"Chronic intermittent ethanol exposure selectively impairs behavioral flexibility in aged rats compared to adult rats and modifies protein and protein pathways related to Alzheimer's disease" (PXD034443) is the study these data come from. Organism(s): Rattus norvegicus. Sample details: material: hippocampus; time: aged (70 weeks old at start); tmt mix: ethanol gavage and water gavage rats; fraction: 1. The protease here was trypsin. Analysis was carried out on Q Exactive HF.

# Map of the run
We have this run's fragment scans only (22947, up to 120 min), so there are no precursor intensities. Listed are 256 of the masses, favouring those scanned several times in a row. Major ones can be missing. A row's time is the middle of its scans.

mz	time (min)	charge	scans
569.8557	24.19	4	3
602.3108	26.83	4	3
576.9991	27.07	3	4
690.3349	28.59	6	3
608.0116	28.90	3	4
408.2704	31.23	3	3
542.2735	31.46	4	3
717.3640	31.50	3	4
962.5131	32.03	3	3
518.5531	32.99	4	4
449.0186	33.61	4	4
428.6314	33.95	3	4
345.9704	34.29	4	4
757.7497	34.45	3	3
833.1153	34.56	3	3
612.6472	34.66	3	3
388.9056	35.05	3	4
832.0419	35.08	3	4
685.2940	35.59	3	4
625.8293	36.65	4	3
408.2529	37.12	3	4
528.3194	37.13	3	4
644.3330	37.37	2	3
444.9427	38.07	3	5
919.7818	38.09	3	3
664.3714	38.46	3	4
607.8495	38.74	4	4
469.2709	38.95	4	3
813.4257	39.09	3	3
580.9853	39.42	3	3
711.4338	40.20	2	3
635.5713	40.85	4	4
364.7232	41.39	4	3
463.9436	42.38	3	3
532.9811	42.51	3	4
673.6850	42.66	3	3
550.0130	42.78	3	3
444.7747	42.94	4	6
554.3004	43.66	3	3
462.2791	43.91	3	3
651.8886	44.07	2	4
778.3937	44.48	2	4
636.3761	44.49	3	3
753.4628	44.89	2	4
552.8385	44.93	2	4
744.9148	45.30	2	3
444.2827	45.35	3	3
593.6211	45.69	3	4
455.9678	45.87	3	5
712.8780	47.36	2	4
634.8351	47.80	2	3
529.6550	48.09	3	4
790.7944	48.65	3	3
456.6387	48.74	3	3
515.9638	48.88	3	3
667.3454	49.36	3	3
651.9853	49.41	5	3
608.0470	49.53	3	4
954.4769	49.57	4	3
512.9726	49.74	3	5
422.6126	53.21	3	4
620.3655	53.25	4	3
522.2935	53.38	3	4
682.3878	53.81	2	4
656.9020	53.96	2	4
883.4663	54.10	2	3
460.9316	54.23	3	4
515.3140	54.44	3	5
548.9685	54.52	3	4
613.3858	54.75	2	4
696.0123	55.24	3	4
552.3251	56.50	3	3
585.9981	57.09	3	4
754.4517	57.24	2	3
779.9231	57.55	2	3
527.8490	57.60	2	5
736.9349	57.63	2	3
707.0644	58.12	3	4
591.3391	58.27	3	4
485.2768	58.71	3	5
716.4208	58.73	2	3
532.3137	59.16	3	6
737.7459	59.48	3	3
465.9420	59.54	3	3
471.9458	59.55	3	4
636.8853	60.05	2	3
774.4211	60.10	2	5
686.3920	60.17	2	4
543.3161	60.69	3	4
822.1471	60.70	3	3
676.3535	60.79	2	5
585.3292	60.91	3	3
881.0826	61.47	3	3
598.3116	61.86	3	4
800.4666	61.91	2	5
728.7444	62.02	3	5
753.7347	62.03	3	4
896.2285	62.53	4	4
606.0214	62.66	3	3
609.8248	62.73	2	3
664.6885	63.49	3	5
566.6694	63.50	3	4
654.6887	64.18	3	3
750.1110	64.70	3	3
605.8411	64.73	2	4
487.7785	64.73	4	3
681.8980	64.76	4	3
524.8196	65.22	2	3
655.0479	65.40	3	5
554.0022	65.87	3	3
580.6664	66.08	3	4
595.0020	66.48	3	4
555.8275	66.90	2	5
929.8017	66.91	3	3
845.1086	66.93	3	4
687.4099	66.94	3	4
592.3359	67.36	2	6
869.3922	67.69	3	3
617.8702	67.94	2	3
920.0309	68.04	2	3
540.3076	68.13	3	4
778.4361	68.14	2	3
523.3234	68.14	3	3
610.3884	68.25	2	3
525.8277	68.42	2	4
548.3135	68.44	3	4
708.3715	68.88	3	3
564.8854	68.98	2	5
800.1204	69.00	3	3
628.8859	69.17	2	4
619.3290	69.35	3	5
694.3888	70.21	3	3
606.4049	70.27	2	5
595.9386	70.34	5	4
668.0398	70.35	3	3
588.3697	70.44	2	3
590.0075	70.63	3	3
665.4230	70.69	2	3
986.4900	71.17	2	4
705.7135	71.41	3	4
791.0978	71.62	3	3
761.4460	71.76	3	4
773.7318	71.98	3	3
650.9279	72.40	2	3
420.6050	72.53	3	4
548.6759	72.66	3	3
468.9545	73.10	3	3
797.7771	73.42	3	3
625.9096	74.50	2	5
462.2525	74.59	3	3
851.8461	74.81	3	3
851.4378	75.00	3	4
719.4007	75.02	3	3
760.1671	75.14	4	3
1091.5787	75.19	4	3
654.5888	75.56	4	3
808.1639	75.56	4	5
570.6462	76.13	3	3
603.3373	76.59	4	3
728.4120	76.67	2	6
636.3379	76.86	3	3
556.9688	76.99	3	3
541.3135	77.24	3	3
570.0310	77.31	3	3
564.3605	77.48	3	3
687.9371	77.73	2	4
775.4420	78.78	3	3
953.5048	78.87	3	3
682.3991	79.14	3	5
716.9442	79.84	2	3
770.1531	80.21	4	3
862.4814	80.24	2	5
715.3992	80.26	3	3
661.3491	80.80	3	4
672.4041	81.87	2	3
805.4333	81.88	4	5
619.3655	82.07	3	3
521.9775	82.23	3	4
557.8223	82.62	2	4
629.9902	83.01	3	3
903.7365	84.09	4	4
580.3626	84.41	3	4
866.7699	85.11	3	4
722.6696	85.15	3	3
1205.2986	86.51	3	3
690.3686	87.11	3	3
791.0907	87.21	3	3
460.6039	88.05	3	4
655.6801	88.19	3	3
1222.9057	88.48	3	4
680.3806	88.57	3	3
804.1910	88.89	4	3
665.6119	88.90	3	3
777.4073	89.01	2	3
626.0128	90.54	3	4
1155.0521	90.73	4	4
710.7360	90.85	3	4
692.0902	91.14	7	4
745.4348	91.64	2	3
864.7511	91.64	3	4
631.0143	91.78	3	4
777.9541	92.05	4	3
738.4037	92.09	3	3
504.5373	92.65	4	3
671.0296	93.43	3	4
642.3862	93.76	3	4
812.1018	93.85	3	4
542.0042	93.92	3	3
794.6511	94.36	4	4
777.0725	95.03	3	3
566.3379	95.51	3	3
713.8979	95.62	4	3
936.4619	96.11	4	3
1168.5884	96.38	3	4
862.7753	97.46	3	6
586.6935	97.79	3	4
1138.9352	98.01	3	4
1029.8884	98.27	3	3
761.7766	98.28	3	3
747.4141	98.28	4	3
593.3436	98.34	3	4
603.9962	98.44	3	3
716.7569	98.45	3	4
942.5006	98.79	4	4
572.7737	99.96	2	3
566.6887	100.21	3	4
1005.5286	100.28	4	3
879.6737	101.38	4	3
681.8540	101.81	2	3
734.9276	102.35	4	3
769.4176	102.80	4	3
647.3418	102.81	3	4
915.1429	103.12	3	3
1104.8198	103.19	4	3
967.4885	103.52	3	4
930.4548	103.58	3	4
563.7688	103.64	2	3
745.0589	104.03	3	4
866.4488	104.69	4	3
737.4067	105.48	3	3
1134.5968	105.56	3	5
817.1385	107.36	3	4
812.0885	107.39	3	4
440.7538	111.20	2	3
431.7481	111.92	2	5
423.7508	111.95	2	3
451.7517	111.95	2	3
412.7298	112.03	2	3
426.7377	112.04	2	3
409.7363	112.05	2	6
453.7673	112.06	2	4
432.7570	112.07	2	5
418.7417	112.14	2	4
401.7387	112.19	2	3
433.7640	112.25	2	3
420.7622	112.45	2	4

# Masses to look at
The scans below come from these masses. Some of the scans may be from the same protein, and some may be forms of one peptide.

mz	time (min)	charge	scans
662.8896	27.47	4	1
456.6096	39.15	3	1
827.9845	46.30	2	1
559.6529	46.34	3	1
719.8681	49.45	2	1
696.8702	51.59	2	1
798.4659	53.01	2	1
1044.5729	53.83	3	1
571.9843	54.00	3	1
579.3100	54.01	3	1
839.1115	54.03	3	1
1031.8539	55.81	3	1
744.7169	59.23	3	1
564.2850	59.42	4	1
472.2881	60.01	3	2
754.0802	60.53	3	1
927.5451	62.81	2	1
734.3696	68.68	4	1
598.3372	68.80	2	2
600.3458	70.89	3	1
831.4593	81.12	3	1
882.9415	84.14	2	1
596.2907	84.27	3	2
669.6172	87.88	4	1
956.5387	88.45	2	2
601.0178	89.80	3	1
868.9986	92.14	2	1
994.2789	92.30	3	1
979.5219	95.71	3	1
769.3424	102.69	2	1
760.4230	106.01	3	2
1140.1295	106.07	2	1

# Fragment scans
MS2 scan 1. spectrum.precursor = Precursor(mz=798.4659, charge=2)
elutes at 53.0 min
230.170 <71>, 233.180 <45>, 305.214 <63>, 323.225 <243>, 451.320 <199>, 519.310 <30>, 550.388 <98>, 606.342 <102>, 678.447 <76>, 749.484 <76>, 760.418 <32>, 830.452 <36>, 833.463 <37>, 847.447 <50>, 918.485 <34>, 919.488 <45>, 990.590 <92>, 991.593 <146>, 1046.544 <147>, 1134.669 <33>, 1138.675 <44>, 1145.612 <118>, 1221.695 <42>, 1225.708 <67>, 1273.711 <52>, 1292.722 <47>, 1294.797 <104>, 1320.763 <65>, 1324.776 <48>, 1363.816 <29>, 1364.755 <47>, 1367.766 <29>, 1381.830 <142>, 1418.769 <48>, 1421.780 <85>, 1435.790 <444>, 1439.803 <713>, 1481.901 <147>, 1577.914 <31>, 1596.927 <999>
Peak labels:
y_1: 451.320
y_2: 550.388
y_3: 678.447
y_4: 749.484
y_7: 990.590
b_2: 519.310
b_3: 606.342
b_5: 760.418
b_6: 847.447
b_7: 918.485
b_8: 1046.544
b_9: 1145.612
cleaved tag: 305.214
Assignment: (tmtpro)-DVSPGSAQVK(tmtpro)
P(correct): 0.99
Source protein: Hemoglobin subunit alpha-1/2 (Hba1, P01946) (or a close relative)

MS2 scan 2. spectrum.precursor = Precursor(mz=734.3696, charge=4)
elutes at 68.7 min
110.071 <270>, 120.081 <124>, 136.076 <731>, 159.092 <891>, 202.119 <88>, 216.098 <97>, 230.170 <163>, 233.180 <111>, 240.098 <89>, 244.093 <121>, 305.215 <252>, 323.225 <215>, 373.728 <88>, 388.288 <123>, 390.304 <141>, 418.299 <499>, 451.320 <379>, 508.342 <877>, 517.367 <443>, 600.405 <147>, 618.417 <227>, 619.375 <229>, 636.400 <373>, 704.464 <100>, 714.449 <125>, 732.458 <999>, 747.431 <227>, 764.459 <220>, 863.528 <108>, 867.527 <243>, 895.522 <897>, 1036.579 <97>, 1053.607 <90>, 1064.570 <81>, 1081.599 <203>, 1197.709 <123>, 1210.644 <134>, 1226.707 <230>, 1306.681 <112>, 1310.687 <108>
Peak labels:
y_1: 451.320
y_2: 508.342
y_3: 636.400
y_4: 764.459
y_5: 863.528
b_1: 418.299
b_2: 517.367
b_3: 618.417
b_4: 732.458
b_5: 895.522
b_6: 1081.599
b_7: 1210.644
y_3-NH3: 619.375
y_4-NH3: 747.431
b_3-H2O: 600.405
b_4-H2O: 714.449
b_6-NH3: 1064.570
b_8-H2O: 1306.681
a_1: 390.304
a_4: 704.464
a_5: 867.527
a_6: 1053.607
internal TN: 216.098
internal EN: 244.093
immonium Y: 136.076
immonium W: 159.092
cleaved tag: 305.215
Assignment: (tmtpro)-IVTNYWENC(cam)SQDQEVQQGK(tmtpro)
P(correct): 0.99
Source protein: NmrA-like family domain-containing protein 1 (RGD1311451_predicted, A6K4R6)

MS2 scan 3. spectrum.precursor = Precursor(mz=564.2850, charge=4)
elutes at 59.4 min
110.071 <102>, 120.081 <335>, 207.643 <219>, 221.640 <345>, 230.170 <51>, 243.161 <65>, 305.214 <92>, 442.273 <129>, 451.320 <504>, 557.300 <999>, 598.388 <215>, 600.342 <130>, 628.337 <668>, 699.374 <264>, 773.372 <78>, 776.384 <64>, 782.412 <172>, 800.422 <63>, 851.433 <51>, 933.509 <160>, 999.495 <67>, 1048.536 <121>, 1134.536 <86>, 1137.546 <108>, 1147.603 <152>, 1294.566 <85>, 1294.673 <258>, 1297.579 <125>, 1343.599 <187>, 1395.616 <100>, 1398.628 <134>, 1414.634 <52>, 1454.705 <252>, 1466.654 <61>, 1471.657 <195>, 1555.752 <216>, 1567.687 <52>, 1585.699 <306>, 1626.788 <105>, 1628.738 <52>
Peak labels:
y_1: 451.320
y_2: 598.388
y_7: 1048.536
y_8: 1147.603
y_9: 1294.673
y_10: 1454.705
y_11: 1555.752
y_12: 1626.788
b_1: 442.273
b_1++: 221.640
b_2: 557.300
b_3: 628.337
b_4: 699.374
b_5: 800.422
b_9: 1343.599
b_10: 1414.634
b_11: 1471.657
b_12: 1585.699
b_5-H2O: 782.412
b_12-H2O: 1567.687
a_3: 600.342
immonium H: 110.071
immonium F: 120.081
cleaved tag: 305.214
Assignment: (tmtpro)-HDAATC(cam)FVDAGNAFK(tmtpro) + a sodium ion in place of a proton (+21.982 Da) (site open)
P(correct): 0.90
Source protein: Alpha-soluble NSF attachment protein (Napa, P54921)

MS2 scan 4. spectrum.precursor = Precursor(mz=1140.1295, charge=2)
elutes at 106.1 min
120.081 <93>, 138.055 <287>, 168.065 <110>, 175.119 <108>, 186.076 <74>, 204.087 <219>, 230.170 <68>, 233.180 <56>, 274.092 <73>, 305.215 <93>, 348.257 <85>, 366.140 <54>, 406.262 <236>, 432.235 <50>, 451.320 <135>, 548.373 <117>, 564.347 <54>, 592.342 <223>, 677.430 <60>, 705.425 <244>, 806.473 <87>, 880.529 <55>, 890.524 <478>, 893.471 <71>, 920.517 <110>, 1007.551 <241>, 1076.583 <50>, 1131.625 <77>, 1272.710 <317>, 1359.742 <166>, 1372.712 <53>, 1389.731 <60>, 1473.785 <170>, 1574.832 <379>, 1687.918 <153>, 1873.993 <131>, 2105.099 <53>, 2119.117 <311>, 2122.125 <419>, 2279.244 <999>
Peak labels:
y_1: 175.119
y_3: 432.235
y_7: 890.524
y_9: 1076.583
y_11: 1272.710
y_12: 1359.742
y_13: 1473.785
y_14: 1574.832
y_15: 1687.918
y_16: 1873.993
b_1: 406.262
b_2: 592.342
b_3: 705.425
b_4: 806.473
b_5: 920.517
b_6: 1007.551
b_10: 1389.731
b_10-NH3: 1372.712
a_2: 564.347
a_3: 677.430
precursor-NH3++: 1131.625
precursor: 2279.244
immonium F: 120.081
cleaved tag: 305.215
Assignment: (tmtpro)-TWITNSPVADLFVVWAR
P(correct): 0.99
Source protein: Glutaryl-CoA dehydrogenase, mitochondrial (Gcdh, A6IY64)

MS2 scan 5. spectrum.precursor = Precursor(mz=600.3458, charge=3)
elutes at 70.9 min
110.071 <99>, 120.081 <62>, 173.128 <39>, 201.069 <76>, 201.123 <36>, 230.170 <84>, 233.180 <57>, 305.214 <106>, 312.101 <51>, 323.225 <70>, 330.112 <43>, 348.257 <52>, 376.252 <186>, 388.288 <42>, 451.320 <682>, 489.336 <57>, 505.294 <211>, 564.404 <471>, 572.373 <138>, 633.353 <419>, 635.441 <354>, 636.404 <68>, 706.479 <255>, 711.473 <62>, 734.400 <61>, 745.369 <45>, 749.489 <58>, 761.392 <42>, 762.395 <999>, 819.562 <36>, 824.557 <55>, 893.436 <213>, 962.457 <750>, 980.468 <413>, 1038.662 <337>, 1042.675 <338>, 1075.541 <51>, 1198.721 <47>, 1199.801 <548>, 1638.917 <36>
Peak labels:
y_1: 451.320
y_2: 564.404
y_3: 635.441
y_4: 706.479
y_5: 819.562
b_1: 376.252
b_2: 505.294
b_3: 633.353
b_4: 762.395
b_5: 893.436
b_6: 980.468
b_4-NH3: 745.369
b_6-H2O: 962.457
b_7-H2O: 1075.541
a_1: 348.257
a_4: 734.400
internal SL-CO: 173.128
internal SL: 201.123
cleaved tag: 305.214
Assignment: (tmtpro)-AEQEMSLAALK(tmtpro)
P(correct): 0.99
Source protein: 5'-(N(7)-methylguanosine 5'-triphospho)-[mRNA] hydrolase (Dcp1a, D4AE80)

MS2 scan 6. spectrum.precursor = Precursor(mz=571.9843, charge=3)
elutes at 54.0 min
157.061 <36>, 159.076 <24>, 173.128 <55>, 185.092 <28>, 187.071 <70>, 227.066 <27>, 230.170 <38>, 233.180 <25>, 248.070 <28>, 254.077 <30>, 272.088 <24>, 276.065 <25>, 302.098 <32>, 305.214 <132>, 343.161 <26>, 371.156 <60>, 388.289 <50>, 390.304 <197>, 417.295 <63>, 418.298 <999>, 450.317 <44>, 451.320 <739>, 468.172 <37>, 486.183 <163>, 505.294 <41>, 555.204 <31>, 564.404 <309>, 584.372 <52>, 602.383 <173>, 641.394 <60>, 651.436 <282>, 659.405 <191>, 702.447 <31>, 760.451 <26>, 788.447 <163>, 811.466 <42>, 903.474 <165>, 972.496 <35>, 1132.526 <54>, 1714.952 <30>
Peak labels:
y_1: 451.320
y_2: 564.404
y_3: 651.436
y_4: 811.466
b_1: 418.298
b_3: 602.383
b_4: 659.405
b_5: 788.447
b_6: 903.474
b_3-H2O: 584.372
b_4-H2O: 641.394
b_8-H2O: 1132.526
a_1: 390.304
a_5: 760.451
internal GE-CO: 159.076
internal PS: 185.092
internal GE: 187.071
internal C(cam)S: 248.070
internal DC(cam): 276.065
internal GED: 302.098
internal PSGE: 371.156
internal PSGED: 486.183
cleaved tag: 305.214
Assignment: (tmtpro)-IPSGEDC(cam)SLK(tmtpro)
P(correct): 0.99
Source protein: Protein SGT1 homolog (Sugt1, B0BN85)

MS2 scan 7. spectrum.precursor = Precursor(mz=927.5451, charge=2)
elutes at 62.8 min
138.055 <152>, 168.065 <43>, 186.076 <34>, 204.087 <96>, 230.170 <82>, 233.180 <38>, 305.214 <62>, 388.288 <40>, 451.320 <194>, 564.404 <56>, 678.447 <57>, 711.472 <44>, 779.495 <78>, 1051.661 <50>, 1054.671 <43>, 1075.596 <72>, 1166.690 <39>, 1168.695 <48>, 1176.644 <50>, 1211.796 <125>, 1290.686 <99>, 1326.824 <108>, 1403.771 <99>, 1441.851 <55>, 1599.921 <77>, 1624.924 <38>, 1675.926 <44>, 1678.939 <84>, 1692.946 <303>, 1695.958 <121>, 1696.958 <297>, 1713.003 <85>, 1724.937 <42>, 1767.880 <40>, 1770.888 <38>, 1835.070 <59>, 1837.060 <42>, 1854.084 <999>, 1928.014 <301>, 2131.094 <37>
Peak labels:
y_1: 451.320
y_2: 564.404
y_3: 678.447
y_4: 779.495
y_5: 1211.796
y_6: 1326.824
y_7: 1441.851
y_9: 1599.921
y_10: 1713.003
b_7: 1075.596
b_8: 1176.644
b_9: 1290.686
b_10: 1403.771
precursor: 1854.084
cleaved tag: 305.214
Assignment: (ac)-VLSADDK(tmtpro)TNIK(tmtpro)
P(correct): 0.99
Source protein: Hemoglobin subunit alpha-1/2 (Hba1, P01946) (or a close relative)

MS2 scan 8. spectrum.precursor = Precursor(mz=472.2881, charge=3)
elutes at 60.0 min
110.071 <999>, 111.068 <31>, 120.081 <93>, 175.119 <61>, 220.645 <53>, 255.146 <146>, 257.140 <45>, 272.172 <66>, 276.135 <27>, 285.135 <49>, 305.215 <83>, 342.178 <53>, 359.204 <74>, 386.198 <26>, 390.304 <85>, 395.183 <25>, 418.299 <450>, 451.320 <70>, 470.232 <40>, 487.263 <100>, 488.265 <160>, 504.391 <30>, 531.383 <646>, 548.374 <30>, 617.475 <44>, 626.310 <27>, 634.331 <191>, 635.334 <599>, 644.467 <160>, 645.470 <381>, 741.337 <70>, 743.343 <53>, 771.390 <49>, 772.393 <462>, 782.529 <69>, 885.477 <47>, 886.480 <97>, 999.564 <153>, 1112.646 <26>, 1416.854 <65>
Peak labels:
y_1: 175.119
y_2: 272.172
y_3: 359.204
y_4: 487.263
y_5: 634.331
y_6: 771.390
y_6++: 386.198
b_1: 418.299
b_2: 531.383
b_3: 644.467
y_2-NH3: 255.146
y_3-NH3: 342.178
y_4-NH3: 470.232
a_1: 390.304
internal HF-CO: 257.140
internal FQ: 276.135
internal HF: 285.135
immonium H: 110.071
immonium F: 120.081
cleaved tag: 305.215
Assignment: (tmtpro)-LLLHFQSPR
P(correct): 0.99
Source protein: Seizure 6-like protein 2 (Sez6l2, A6I9J3)

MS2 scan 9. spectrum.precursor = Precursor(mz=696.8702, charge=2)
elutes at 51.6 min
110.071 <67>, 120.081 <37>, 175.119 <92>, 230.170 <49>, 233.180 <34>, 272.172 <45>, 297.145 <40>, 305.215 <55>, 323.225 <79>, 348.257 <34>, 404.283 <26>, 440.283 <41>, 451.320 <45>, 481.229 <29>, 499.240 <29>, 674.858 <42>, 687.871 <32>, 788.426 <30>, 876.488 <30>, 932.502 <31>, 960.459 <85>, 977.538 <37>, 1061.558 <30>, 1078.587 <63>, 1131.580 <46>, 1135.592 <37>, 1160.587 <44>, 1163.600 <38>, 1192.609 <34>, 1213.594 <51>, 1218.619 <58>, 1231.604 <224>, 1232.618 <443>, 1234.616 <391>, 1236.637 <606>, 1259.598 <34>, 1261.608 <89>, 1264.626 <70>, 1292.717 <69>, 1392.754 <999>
Peak labels: no ion series assigned
Assignment: unknown

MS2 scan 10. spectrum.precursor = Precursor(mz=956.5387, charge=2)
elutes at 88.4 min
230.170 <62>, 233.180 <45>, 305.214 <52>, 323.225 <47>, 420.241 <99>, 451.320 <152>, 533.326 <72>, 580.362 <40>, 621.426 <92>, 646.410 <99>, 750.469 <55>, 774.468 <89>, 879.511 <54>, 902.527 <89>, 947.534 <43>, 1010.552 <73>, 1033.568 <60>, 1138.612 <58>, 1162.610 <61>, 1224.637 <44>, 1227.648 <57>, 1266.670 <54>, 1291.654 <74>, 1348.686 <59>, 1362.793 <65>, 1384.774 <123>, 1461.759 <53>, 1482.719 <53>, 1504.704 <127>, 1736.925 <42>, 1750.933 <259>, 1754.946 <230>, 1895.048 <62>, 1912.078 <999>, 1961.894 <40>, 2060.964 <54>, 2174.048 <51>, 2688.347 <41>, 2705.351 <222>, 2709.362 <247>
Peak labels:
y_1: 451.320
y_3: 621.426
y_4: 750.469
y_5: 879.511
y_6: 1010.552
y_7: 1138.612
y_8: 1266.670
b_1: 420.241
b_2: 533.326
b_3: 646.410
b_4: 774.468
b_5: 902.527
b_6: 1033.568
b_7: 1162.610
b_8: 1291.654
b_9: 1348.686
b_10: 1461.759
precursor-H2O++: 947.534
precursor: 1912.078
cleaved tag: 305.214
Assignment: (tmtpro)-DLLQQMEEGLK(tmtpro)
P(correct): 0.99
Source protein: LanC like glutathione S-transferase 2 (Lancl2, A0ABK0LJ32)

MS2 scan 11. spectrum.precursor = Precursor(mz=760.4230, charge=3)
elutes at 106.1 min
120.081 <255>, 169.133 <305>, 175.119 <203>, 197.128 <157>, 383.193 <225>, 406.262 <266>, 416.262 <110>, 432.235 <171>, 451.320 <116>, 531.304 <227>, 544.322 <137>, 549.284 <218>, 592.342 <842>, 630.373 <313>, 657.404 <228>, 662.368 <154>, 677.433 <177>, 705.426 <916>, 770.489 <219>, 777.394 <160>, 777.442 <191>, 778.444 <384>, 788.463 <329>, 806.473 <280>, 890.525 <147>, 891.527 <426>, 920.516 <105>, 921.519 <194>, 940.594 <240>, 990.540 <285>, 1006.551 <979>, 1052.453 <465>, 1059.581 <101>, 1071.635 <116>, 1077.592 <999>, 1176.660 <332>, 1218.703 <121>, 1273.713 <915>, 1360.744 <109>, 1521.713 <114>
Same neutral mass as scan 4, in a different charge state and at about the same time. The peaks in common include scan 4's b_1, b_2, b_3, b_4, b_5, y_1, y_3 and y_7.
Peak labels:
y_1: 175.119
y_3: 432.235
y_4: 531.304
y_5: 630.373
y_6: 777.442
y_7: 890.525
b_1: 406.262
b_2: 592.342
b_3: 705.426
b_4: 806.473
b_5: 920.516
b_4-H2O: 788.463
a_3: 677.433
internal PVAD: 383.193
immonium F: 120.081
Assignment: (tmtpro)-TWITNSPVADLFVVWAR
P(correct): 0.99
Source protein: Glutaryl-CoA dehydrogenase, mitochondrial (Gcdh, A6IY64)

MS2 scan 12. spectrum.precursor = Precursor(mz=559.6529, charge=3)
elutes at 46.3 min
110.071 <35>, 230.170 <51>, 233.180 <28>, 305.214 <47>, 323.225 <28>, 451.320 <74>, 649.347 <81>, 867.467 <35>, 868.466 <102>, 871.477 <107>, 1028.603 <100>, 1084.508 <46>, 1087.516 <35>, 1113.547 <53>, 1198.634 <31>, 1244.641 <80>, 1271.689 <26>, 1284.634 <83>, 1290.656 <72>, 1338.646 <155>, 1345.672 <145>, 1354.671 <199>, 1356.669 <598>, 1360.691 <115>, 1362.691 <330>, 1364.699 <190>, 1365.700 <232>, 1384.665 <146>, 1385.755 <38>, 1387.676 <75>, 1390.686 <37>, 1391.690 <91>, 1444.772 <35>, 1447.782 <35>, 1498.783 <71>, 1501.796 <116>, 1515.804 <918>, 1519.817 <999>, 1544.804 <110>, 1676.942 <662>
Peak labels: no ion series assigned
Assignment: no reliable match

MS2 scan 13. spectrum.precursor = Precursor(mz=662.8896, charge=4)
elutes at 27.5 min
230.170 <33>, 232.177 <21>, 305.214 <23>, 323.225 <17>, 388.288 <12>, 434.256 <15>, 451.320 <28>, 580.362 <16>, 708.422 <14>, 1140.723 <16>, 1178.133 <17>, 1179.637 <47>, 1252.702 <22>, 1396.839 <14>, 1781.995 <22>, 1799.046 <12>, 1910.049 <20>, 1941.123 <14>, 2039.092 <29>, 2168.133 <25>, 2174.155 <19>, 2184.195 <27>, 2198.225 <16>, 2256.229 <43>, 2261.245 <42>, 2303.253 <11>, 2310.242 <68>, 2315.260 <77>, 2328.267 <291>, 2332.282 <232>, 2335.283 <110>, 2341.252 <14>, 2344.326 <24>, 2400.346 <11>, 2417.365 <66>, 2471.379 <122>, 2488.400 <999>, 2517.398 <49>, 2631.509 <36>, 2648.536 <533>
Peak labels:
y_1: 451.320
y_2: 580.362
y_3: 708.422
y_4: 1140.723
y_6: 1396.839
b_1: 434.256
b_5: 1252.702
b_8: 1941.123
b_10: 2198.225
precursor: 2648.536
cleaved tag: 305.214
Assignment: (tmtpro)-EQEK(tmtpro)EQQK(tmtpro)QEK(tmtpro)
P(correct): 0.90
Source protein: TBC1 domain family, member 10b (Predicted) (Tbc1d10b, A6I9M3)

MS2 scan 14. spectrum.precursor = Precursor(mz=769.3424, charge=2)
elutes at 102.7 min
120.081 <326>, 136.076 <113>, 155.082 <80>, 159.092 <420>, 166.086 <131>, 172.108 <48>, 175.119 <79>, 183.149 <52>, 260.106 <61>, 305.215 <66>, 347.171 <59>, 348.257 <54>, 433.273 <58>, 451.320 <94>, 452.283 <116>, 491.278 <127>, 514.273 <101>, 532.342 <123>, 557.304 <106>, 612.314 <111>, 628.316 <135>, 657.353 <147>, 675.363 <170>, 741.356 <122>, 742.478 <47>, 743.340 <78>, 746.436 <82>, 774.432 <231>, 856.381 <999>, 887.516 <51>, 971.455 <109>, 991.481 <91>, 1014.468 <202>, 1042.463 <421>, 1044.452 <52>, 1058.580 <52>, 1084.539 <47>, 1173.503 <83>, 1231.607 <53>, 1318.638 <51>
Peak labels:
y_1: 166.086
b_1: 452.283
b_2: 612.314
b_3: 741.356
b_4: 856.381
b_5: 1042.463
b_6: 1173.503
y_3-H2O: 347.171
a_5: 1014.468
internal MQ: 260.106
immonium F: 120.081
immonium W: 159.092
cleaved tag: 305.215
Assignment: (tmtpro)-FC(cam)EDWMQAF
P(correct): 0.99
Source protein: Similar to human chromosome 17 open reading frame 75 (C10h17orf75, D3ZEJ9)

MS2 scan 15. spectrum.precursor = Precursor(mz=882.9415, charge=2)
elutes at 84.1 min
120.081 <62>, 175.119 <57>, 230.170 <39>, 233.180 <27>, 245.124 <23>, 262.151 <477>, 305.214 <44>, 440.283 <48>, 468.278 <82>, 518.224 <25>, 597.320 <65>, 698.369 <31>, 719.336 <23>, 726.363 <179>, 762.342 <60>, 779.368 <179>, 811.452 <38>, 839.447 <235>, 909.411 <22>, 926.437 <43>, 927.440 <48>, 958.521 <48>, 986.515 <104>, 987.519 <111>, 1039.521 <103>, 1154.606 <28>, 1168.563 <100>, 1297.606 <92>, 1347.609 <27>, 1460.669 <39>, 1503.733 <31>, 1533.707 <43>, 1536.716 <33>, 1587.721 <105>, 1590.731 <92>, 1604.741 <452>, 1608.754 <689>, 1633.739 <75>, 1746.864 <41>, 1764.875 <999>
Peak labels:
y_1: 175.119
y_2: 262.151
y_7: 779.368
y_8: 926.437
y_9: 1039.521
y_10: 1168.563
y_11: 1297.606
b_1: 468.278
b_2: 597.320
b_3: 726.363
b_4: 839.447
b_5: 986.515
b_7: 1154.606
b_10: 1503.733
y_2-NH3: 245.124
y_7-NH3: 762.342
y_8-NH3: 909.411
a_1: 440.283
a_3: 698.369
a_4: 811.452
a_5: 958.521
precursor: 1764.875
internal PAFSD: 518.224
immonium F: 120.081
cleaved tag: 305.214
y_8 iso1: 927.440
b_5 iso1: 987.519
Assignment: (tmtpro)-YEELFPAFSDSR
P(correct): 0.99
Source protein: Alpha-soluble NSF attachment protein (Napa, P54921)

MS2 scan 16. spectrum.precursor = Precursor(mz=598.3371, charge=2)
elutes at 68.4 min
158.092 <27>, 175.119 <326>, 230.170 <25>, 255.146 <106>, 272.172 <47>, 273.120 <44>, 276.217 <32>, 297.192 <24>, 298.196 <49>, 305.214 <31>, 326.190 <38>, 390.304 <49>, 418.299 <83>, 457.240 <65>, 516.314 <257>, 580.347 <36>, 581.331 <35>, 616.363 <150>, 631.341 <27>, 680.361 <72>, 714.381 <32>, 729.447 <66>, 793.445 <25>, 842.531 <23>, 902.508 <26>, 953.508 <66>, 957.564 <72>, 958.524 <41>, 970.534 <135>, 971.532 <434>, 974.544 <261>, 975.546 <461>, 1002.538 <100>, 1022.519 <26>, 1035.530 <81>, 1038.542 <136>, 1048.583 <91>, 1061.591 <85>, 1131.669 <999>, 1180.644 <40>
Peak labels:
y_1: 175.119
y_4: 516.314
y_5: 631.341
b_1: 418.299
b_3: 680.361
b_4: 793.445
y_1-NH3: 158.092
y_2-NH3: 273.120
y_6-CH4SO: 714.381
b_3-CH4SO: 616.363
b_4-CH4SO: 729.447
b_5-CH4SO: 842.531
b_6-CH4SO: 957.564
a_1: 390.304
cleaved tag: 305.214
Assignment: (tmtpro)-LM(ox)DLLDR
P(correct): 0.99
Source protein: Rap1 GTPase-GDP dissociation stimulator 1 (Rap1gds1, A0A0G2K1D2)

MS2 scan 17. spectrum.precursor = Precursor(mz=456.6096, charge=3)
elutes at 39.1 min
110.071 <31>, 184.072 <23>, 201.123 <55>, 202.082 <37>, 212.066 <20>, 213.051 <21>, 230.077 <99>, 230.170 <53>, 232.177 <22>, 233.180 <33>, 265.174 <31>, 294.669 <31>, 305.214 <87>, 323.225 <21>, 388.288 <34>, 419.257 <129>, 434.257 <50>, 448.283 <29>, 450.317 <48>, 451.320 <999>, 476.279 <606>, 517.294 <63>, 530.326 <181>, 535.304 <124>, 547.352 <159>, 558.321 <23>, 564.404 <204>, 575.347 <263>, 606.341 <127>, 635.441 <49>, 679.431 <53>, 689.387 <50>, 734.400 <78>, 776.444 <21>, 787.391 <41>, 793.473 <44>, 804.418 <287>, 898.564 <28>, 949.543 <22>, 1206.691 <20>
Peak labels:
y_1: 451.320
y_2: 564.404
y_3: 679.431
y_4: 793.473
b_1: 419.257
b_2: 476.279
b_3: 575.347
b_4: 689.387
b_5: 804.418
y_4-NH3: 776.444
b_3-NH3: 558.321
b_5-NH3: 787.391
a_2: 448.283
a_3: 547.352
internal ND-CO: 202.082
internal ND: 230.077
cleaved tag: 305.214
Assignment: (tmtpro)-NGVNDIK(tmtpro)
P(correct): 0.99
Source protein: cAMP-dependent protein kinase catalytic subunit alpha (Prkaca, P27791)

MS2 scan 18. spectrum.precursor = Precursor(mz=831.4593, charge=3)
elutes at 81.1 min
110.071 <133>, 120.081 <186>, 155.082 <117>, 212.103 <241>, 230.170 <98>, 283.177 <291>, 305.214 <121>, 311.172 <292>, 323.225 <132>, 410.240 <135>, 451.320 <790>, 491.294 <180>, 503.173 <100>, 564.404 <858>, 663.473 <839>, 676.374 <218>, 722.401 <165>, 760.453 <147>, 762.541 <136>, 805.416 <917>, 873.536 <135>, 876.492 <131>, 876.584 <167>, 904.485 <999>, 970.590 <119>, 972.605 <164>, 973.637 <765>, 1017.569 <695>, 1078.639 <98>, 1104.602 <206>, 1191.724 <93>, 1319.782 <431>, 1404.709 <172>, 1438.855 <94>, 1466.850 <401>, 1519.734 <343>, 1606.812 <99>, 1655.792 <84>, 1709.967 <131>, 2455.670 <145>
Peak labels:
y_1: 451.320
y_2: 564.404
y_3: 663.473
y_4: 762.541
y_6: 876.584
y_7: 973.637
b_1: 491.294
b_3: 676.374
b_4: 805.416
b_5: 904.485
b_6: 1017.569
b_7: 1104.602
b_10: 1404.709
b_11: 1519.734
b_13-H2O: 1655.792
a_5: 876.492
internal PG: 155.082
internal PGG: 212.103
internal PGGV: 311.172
internal PGGVV: 410.240
cleaved tag: 305.214
Assignment: (tmtpro)-WGQEVISGNEDPGGVVLK(tmtpro)
P(correct): 0.99
Source protein: Epithelial discoidin domain-containing receptor 1 (Ddr1, Q63474)

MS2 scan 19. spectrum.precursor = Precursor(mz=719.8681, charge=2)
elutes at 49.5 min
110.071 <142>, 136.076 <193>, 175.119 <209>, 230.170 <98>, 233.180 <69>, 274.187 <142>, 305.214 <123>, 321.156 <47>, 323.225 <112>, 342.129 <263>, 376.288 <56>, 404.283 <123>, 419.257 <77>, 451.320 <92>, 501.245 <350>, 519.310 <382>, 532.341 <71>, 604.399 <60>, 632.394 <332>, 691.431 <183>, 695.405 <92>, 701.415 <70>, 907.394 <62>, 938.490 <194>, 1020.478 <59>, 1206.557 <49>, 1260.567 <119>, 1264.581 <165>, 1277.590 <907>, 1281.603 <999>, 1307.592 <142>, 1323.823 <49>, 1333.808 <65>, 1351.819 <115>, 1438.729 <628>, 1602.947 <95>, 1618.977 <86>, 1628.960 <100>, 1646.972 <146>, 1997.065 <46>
Peak labels:
y_1: 175.119
y_3: 501.245
y_7: 907.394
y_8: 1020.478
b_1: 419.257
b_2: 532.341
b_3: 695.405
b_6: 938.490
y_2-NH3: 321.156
precursor: 1438.729
immonium Y: 136.076
cleaved tag: 305.214
Assignment: (tmtpro)-NLYAGDYYR
P(correct): 0.99
Source protein: Epithelial discoidin domain-containing receptor 1 (Ddr1, Q63474)

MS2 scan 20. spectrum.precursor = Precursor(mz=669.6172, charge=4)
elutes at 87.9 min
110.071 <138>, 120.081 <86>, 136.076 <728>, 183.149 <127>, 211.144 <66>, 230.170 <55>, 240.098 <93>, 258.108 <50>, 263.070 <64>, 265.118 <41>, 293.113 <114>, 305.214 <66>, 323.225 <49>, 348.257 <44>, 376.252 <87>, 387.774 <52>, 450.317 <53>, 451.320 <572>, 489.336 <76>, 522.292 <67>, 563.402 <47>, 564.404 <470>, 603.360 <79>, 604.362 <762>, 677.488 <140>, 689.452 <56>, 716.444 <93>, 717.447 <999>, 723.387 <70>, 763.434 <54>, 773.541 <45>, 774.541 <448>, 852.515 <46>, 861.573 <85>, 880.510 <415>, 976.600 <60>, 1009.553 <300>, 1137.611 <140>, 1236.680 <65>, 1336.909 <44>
Peak labels:
y_1: 451.320
y_2: 564.404
y_3: 677.488
y_4: 774.541
y_4++: 387.774
y_5: 861.573
y_6: 976.600
b_1: 376.252
b_2: 489.336
b_3: 604.362
b_4: 717.447
b_5: 880.510
b_6: 1009.553
b_7: 1137.611
b_8: 1236.680
a_1: 348.257
a_4: 689.452
a_5: 852.515
internal PL-CO: 183.149
internal PL: 211.144
internal EQ-H2O: 240.098
internal EQ: 258.108
internal M(ox)D: 263.070
internal YE-CO: 265.118
internal YE: 293.113
immonium Y: 136.076
cleaved tag: 305.214
Assignment: (tmtpro)-AIDIYEQVGTSAM(ox)DSPLLK(tmtpro)
P(correct): 0.99
Source protein: Alpha-soluble NSF attachment protein (Napa, P54921)

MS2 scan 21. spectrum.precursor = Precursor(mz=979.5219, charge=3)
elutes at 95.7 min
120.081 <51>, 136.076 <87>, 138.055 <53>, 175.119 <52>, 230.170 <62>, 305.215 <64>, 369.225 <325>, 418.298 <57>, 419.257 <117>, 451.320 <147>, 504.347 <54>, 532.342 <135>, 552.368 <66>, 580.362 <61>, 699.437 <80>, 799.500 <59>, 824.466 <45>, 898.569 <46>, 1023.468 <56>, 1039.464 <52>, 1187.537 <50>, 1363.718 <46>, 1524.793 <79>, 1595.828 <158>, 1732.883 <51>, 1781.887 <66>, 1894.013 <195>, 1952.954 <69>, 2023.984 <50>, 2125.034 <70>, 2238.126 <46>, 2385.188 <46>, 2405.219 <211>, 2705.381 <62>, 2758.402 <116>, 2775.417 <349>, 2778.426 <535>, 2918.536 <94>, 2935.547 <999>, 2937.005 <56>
Peak labels:
y_1: 451.320
y_2: 552.368
y_3: 699.437
y_11: 1595.828
y_13: 1781.887
y_19: 2405.219
b_1: 419.257
b_2: 532.342
b_5: 799.500
b_6: 898.569
b_15: 1952.954
b_16: 2023.984
b_17: 2125.034
b_18: 2238.126
b_19: 2385.188
a_2: 504.347
immonium F: 120.081
cleaved tag: 305.215
Assignment: (tmtpro)-NLPGLVQEGEPFSEEATLFTK(tmtpro), carrying a sodium ion in place of a proton (+21.982 Da) at an undetermined site
P(correct): 0.90
Source protein: Staphylococcal nuclease domain-containing protein 1 (Snd1, Q66X93)

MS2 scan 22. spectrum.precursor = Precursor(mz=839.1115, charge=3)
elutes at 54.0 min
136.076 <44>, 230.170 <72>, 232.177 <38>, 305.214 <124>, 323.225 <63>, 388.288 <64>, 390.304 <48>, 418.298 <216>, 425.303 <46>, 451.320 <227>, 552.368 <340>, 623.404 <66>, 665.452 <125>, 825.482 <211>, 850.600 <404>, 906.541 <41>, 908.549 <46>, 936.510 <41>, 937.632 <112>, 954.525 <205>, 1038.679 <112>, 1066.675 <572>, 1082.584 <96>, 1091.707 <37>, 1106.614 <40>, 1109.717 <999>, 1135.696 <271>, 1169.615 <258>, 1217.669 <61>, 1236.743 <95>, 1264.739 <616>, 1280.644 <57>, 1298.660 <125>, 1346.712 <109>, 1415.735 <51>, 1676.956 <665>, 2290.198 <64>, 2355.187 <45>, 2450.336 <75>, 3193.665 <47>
Peak labels:
y_1: 451.320
y_2: 552.368
y_3: 665.452
y_4: 825.482
y_5: 954.525
y_6: 1082.584
y_7: 1169.615
y_8: 1298.660
b_1: 418.298
b_2: 850.600
b_3: 937.632
b_4: 1066.675
b_5: 1217.669
b_6: 1346.712
y_5-H2O: 936.510
y_8-H2O: 1280.644
b_7-H2O: 1415.735
a_1: 390.304
a_4: 1038.679
cleaved tag: 305.214
Assignment: (tmtpro)-LK(tmtpro)SEC(triox)ESQEC(cam)ITK(tmtpro)
P(correct): 0.90
Source protein: LanC like glutathione S-transferase 2 (Lancl2, A0ABK0LJ32)

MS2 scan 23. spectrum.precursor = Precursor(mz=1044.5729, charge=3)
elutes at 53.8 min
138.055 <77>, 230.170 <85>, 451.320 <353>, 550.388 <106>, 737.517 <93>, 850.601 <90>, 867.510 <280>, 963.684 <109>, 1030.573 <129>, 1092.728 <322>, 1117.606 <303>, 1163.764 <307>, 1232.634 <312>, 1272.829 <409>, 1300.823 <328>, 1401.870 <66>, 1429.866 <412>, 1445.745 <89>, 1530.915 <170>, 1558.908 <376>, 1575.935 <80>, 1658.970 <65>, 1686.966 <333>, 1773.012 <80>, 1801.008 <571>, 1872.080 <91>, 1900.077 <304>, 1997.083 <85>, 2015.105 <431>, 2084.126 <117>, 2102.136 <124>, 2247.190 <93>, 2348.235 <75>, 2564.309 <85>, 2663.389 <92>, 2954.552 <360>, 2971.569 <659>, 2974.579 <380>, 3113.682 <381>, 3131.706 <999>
Peak labels:
y_1: 451.320
y_2: 550.388
y_5: 867.510
y_6: 1030.573
y_7: 1117.606
y_8: 1232.634
y_10: 1445.745
b_1: 737.517
b_2: 850.601
b_3: 963.684
b_4: 1092.728
b_5: 1163.764
b_6: 1300.823
b_7: 1429.866
b_8: 1558.908
b_9: 1686.966
b_10: 1801.008
b_11: 1900.077
b_12: 2015.105
b_13: 2102.136
b_12-H2O: 1997.083
b_13-H2O: 2084.126
b_14-H2O: 2247.190
b_15-H2O: 2348.235
b_17-H2O: 2564.309
b_18-H2O: 2663.389
a_6: 1272.829
a_7: 1401.870
a_8: 1530.915
a_9: 1658.970
a_10: 1773.012
a_11: 1872.080
precursor: 3131.706
Assignment: (tmtpro)-K(tmtpro)LLEAHEEQNVDSYTESVK(tmtpro)
P(correct): 0.99
Source protein: Alpha-soluble NSF attachment protein (Napa, P54921)

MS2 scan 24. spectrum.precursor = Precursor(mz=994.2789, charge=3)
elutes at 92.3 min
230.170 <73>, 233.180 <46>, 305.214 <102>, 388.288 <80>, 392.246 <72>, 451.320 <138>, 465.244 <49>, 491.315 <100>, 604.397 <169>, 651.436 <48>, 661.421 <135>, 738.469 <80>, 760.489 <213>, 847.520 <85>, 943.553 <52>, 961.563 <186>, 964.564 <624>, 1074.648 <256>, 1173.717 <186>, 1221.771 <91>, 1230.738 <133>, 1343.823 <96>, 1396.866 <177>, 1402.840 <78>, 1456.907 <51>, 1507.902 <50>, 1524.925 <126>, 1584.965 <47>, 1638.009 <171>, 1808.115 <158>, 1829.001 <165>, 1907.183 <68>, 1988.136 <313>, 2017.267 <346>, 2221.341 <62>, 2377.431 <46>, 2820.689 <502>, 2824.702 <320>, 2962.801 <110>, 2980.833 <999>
Peak labels:
y_1: 451.320
y_3: 651.436
y_4: 738.469
y_6: 964.564
y_7: 1396.866
y_8: 1524.925
y_9: 1638.009
y_11: 1808.115
y_12: 1907.183
y_15: 2221.341
y_17: 2377.431
b_1: 392.246
b_2: 491.315
b_3: 604.397
b_4: 661.421
b_5: 760.489
b_6: 847.520
b_7: 961.563
b_8: 1074.648
b_9: 1173.717
b_10: 1230.738
b_11: 1343.823
b_12: 1456.907
b_13: 1584.965
b_14: 2017.267
y_8-NH3: 1507.902
b_7-H2O: 943.553
precursor: 2980.833
cleaved tag: 305.214
Assignment: (tmtpro)-SVLGVSNLVGILQK(tmtpro)PESSLK(tmtpro)
P(correct): 0.99
Source protein: E3 ubiquitin-protein ligase listerin (Ltn1, F1M9Q3)

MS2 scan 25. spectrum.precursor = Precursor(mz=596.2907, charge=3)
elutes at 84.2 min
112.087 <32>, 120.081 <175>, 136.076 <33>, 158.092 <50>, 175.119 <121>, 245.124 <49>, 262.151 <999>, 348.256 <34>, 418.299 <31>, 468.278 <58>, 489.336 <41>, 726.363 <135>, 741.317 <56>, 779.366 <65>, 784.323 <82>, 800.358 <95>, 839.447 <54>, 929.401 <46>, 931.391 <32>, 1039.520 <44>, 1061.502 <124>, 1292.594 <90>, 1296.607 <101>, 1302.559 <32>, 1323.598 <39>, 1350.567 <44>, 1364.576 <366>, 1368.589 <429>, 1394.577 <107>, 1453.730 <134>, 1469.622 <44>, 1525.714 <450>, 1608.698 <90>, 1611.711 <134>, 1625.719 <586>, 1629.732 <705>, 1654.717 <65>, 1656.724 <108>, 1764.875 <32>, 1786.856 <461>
Peak labels: no ion series assigned
Assignment: no confident match

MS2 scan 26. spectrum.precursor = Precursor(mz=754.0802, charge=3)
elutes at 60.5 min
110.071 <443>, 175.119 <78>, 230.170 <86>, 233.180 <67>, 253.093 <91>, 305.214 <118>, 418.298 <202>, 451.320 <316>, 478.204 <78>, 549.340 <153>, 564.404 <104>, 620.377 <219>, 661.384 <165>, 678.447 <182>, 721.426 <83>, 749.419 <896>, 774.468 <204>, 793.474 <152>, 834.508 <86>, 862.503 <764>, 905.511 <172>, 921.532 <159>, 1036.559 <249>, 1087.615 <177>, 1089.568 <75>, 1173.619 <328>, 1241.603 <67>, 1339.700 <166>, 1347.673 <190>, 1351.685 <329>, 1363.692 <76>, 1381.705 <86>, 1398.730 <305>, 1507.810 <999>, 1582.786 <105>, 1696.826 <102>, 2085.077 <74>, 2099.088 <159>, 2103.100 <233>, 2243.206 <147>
Peak labels:
y_1: 451.320
y_2: 564.404
y_3: 678.447
y_4: 793.474
y_5: 921.532
y_6: 1036.559
y_7: 1173.619
y_9: 1398.730
b_1: 418.298
b_2: 549.340
b_3: 620.377
b_4: 749.419
b_5: 862.503
b_7: 1087.615
b_9: 1339.700
b_11: 1582.786
b_12: 1696.826
y_9-NH3: 1381.705
a_4: 721.426
a_5: 834.508
internal HD: 253.093
internal PQHD: 478.204
immonium H: 110.071
cleaved tag: 305.214
Assignment: (tmtpro)-LMAELPQHDQDNLK(tmtpro)
P(correct): 0.99
Source protein: E3 ubiquitin-protein ligase listerin (Ltn1, F1M9Q3)

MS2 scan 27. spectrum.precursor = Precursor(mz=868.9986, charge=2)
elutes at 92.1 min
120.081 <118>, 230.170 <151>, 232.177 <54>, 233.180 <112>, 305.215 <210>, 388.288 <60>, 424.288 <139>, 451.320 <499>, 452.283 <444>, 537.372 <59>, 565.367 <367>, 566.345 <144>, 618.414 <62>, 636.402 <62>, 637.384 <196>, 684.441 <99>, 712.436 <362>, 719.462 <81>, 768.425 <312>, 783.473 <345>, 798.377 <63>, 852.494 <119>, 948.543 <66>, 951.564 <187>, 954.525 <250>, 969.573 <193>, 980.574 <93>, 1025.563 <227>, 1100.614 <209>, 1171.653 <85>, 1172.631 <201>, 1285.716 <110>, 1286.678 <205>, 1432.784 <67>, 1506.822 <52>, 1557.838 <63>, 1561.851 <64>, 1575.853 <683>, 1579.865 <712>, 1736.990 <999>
Peak labels:
y_1: 451.320
y_2: 566.345
y_3: 637.384
y_4: 768.425
y_6: 954.525
y_7: 1025.563
y_8: 1172.631
y_9: 1285.716
b_1: 452.283
b_2: 565.367
b_3: 712.436
b_4: 783.473
b_6: 969.573
b_7: 1100.614
b_8: 1171.653
b_9: 1286.678
b_5-H2O: 852.494
b_6-H2O: 951.564
a_1: 424.288
a_2: 537.372
a_3: 684.441
precursor: 1736.990
immonium F: 120.081
cleaved tag: 305.215
Assignment: (tmtpro)-FLFASVMADK(tmtpro)
P(correct): 0.99
Source protein: Sortilin (Sort1, O54861)

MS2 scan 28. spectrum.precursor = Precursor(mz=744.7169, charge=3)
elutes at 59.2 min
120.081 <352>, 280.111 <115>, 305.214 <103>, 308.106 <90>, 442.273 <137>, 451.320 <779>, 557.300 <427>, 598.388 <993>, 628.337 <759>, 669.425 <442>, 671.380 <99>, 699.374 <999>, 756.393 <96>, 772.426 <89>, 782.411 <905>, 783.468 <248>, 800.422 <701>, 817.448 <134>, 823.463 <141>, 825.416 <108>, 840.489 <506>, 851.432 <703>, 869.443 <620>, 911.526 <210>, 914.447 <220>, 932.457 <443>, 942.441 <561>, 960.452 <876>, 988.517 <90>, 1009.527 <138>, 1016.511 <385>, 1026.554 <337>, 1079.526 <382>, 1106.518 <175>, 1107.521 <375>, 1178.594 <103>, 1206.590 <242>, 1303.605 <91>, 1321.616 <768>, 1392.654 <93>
Relative to scan 3, this peptide measures about 21.98 Da lighter. Recurring here: scan 3's b_1, b_2, b_3, b_4, b_5, y_1 and y_2. Shifted by that mass: scan 3's b_9 to 1321.616, b_10 to 1392.654, y_7 to 1026.554.
Peak labels:
y_1: 451.320
y_2: 598.388
y_3: 669.425
y_4: 783.468
y_5: 840.489
y_6: 911.526
y_7: 1026.554
b_1: 442.273
b_2: 557.300
b_3: 628.337
b_4: 699.374
b_5: 800.422
b_6: 960.452
b_7: 1107.521
b_8: 1206.590
b_9: 1321.616
b_10: 1392.654
y_5-NH3: 823.463
y_7-NH3: 1009.527
b_5-H2O: 782.411
b_6-H2O: 942.441
b_9-H2O: 1303.605
a_4: 671.380
a_5: 772.426
a_6: 932.457
a_7: 1079.526
a_8: 1178.594
internal C(cam)F-CO: 280.111
internal C(cam)F: 308.106
immonium F: 120.081
cleaved tag: 305.214
Assignment: (tmtpro)-HDAATC(cam)FVDAGNAFK(tmtpro)
P(correct): 0.99
Source protein: Alpha-soluble NSF attachment protein (Napa, P54921)

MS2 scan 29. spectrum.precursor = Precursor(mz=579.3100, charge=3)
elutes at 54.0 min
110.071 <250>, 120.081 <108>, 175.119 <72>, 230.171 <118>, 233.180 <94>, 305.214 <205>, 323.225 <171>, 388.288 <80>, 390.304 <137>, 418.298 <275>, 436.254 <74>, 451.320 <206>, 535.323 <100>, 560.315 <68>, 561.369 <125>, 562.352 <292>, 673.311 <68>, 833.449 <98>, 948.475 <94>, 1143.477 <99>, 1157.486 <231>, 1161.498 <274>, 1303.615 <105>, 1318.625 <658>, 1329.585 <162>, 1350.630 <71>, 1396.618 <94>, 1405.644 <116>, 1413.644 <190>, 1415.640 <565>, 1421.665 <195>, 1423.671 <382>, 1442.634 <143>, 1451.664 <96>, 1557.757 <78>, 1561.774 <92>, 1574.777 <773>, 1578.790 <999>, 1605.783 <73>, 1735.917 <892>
Peak labels:
y_1: 451.320
y_5: 948.475
y_9: 1318.625
b_1: 418.298
a_1: 390.304
precursor: 1735.917
cleaved tag: 305.214
Assignment: (tmtpro)-IPSGEDC(cam)SLK(tmtpro) with a sodium ion in place of a proton (+21.982 Da); the site is not settled
P(correct): 0.35
Source protein: Protein SGT1 homolog (Sugt1, B0BN85), if the peptide is right

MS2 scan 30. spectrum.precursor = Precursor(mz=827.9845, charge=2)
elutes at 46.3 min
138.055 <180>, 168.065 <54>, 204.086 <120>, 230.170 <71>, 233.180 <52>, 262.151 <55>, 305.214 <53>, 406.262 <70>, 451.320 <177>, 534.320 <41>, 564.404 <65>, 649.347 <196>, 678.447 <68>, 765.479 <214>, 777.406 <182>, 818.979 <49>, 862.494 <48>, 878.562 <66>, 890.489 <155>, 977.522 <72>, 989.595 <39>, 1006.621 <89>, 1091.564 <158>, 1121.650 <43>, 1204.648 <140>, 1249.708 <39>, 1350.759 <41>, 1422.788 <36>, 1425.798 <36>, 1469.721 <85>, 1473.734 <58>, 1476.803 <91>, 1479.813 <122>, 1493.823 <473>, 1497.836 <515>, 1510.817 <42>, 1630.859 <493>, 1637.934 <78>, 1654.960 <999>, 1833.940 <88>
Peak labels:
y_1: 451.320
y_2: 564.404
y_3: 678.447
y_4: 765.479
y_5: 878.562
y_6: 1006.621
y_7: 1121.650
y_8: 1249.708
b_1: 406.262
b_2: 534.320
b_3: 649.347
b_4: 777.406
b_5: 890.489
b_6: 977.522
b_7: 1091.564
b_8: 1204.648
y_6-NH3: 989.595
a_5: 862.494
precursor-H2O++: 818.979
precursor: 1654.960
cleaved tag: 305.214
Assignment: (tmtpro)-TQDQISNIK(tmtpro)
P(correct): 0.99
Source protein: LIM and SH3 domain protein 1 (Lasp1, Q99MZ8)

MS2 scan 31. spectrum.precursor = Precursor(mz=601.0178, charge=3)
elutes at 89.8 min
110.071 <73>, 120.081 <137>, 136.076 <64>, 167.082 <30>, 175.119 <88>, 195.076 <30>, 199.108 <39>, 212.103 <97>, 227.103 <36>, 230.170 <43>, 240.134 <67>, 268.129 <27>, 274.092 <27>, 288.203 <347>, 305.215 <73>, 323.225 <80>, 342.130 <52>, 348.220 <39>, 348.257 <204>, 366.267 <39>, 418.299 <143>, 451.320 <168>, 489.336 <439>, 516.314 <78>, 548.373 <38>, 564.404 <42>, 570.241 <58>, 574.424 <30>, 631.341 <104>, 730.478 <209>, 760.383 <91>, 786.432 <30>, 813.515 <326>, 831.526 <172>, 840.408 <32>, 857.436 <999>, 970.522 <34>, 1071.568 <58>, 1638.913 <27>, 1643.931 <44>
Peak labels:
y_1: 175.119
y_2: 288.203
y_4: 516.314
y_5: 631.341
y_6: 760.383
y_7: 857.436
y_8: 970.522
y_9: 1071.568
b_1: 418.299
b_2: 489.336
b_4: 730.478
b_5: 831.526
y_7-NH3: 840.408
b_5-H2O: 813.515
a_3: 574.424
internal PE-CO: 199.108
internal PE: 227.103
internal PED: 342.130
internal PEDLD: 570.241
cleaved tag: 305.215
Assignment: (tmtpro)-LALQTIPEDLDLR
P(correct): 0.99
Source protein: Poly(A) polymerase (Papola, A0A8I6A6U9)

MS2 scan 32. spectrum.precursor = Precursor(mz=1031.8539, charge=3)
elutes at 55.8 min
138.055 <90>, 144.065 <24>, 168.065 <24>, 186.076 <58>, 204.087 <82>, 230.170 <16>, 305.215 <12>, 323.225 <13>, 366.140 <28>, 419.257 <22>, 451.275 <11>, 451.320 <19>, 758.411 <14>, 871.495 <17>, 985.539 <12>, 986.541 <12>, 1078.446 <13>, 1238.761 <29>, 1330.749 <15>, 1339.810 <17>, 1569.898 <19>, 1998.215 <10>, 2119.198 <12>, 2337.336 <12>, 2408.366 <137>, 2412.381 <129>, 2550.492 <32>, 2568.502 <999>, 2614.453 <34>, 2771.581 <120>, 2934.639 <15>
Peak labels: no ion series assigned
Assignment: unidentified

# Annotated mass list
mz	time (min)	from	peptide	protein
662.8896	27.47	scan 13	(tmtpro)-EQEK(tmtpro)EQQK(tmtpro)QEK(tmtpro)	Tbc1d10b
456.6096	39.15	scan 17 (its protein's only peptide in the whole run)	(tmtpro)-NGVNDIK(tmtpro)	Prkaca (rests on one peptide)
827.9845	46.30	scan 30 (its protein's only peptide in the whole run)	(tmtpro)-TQDQISNIK(tmtpro)	Lasp1 (rests on one peptide)
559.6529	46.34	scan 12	no label	-
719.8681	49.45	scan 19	(tmtpro)-NLYAGDYYR	Ddr1
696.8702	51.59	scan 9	no label	-
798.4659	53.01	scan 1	(tmtpro)-DVSPGSAQVK(tmtpro)	Hba1 (or a close relative)
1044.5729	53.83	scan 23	(tmtpro)-K(tmtpro)LLEAHEEQNVDSYTESVK(tmtpro)	Napa
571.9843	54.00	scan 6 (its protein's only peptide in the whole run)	(tmtpro)-IPSGEDC(cam)SLK(tmtpro)	Sugt1 (rests on one peptide)
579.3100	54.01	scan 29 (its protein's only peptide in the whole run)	(tmtpro)-IPSGEDC(cam)SLK(tmtpro) and a sodium ion in place of a proton (+21.982 Da), position not fixed by the fragments (only a guess)	Sugt1, if the peptide is right (rests on one peptide)
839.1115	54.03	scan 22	(tmtpro)-LK(tmtpro)SEC(triox)ESQEC(cam)ITK(tmtpro)	Lancl2
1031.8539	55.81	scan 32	no label	-
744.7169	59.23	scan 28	(tmtpro)-HDAATC(cam)FVDAGNAFK(tmtpro)	Napa
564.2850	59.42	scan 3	(tmtpro)-HDAATC(cam)FVDAGNAFK(tmtpro), carrying a sodium ion in place of a proton (+21.982 Da) at an undetermined site	Napa
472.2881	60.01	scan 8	(tmtpro)-LLLHFQSPR	Sez6l2
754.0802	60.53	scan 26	(tmtpro)-LMAELPQHDQDNLK(tmtpro)	Ltn1
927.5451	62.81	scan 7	(ac)-VLSADDK(tmtpro)TNIK(tmtpro)	Hba1 (or a close relative)
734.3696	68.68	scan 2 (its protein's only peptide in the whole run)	(tmtpro)-IVTNYWENC(cam)SQDQEVQQGK(tmtpro)	NmrA-like family domain-containing protein 1 (A6K4R6) (rests on one peptide)
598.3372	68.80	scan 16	(tmtpro)-LM(ox)DLLDR	Rap1gds1
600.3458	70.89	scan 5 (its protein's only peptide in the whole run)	(tmtpro)-AEQEMSLAALK(tmtpro)	Dcp1a (rests on one peptide)
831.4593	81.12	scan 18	(tmtpro)-WGQEVISGNEDPGGVVLK(tmtpro)	Ddr1
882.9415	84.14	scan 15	(tmtpro)-YEELFPAFSDSR	Napa
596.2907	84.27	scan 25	no label	-
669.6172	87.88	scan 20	(tmtpro)-AIDIYEQVGTSAM(ox)DSPLLK(tmtpro)	Napa
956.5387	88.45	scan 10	(tmtpro)-DLLQQMEEGLK(tmtpro)	Lancl2
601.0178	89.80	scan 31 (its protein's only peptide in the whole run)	(tmtpro)-LALQTIPEDLDLR	Papola (rests on one peptide)
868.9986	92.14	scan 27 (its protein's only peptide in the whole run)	(tmtpro)-FLFASVMADK(tmtpro)	Sort1 (rests on one peptide)
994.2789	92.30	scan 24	(tmtpro)-SVLGVSNLVGILQK(tmtpro)PESSLK(tmtpro)	Ltn1
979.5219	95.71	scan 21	(tmtpro)-NLPGLVQEGEPFSEEATLFTK(tmtpro), carrying a sodium ion in place of a proton (+21.982 Da) at an undetermined site	Snd1
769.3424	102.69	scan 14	(tmtpro)-FC(cam)EDWMQAF	C10h17orf75
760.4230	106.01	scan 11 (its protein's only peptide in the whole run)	(tmtpro)-TWITNSPVADLFVVWAR	Gcdh (rests on one peptide)
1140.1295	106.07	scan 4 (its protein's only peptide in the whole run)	(tmtpro)-TWITNSPVADLFVVWAR	Gcdh (rests on one peptide)

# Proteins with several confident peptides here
- Scans 1 and 7: 2 peptides of Hemoglobin subunit alpha-1/2 (Hba1, P01946). These scans cover residues 2-12 and 48-57 of its 142 residues.
- Scans 3, 15, 20, 23 and 28: 4 peptides of Alpha-soluble NSF attachment protein (Napa, P54921). These scans cover residues 79-93, 181-199, 228-239 and 246-264 of its 295 residues.
- Scans 10 and 22: 2 peptides of LanC like glutathione S-transferase 2 (Lancl2, A0ABK0LJ32). These scans cover residues 147-157 and 229-241 of its 514 residues.
- Scans 18 and 19: 2 peptides of Epithelial discoidin domain-containing receptor 1 (Ddr1, Q63474). These scans cover residues 137-154 and 787-795 of its 910 residues.
- Scans 24 and 26: 2 peptides of E3 ubiquitin-protein ligase listerin (Ltn1, F1M9Q3). These scans cover residues 542-561 and 1440-1453 of its 1798 residues.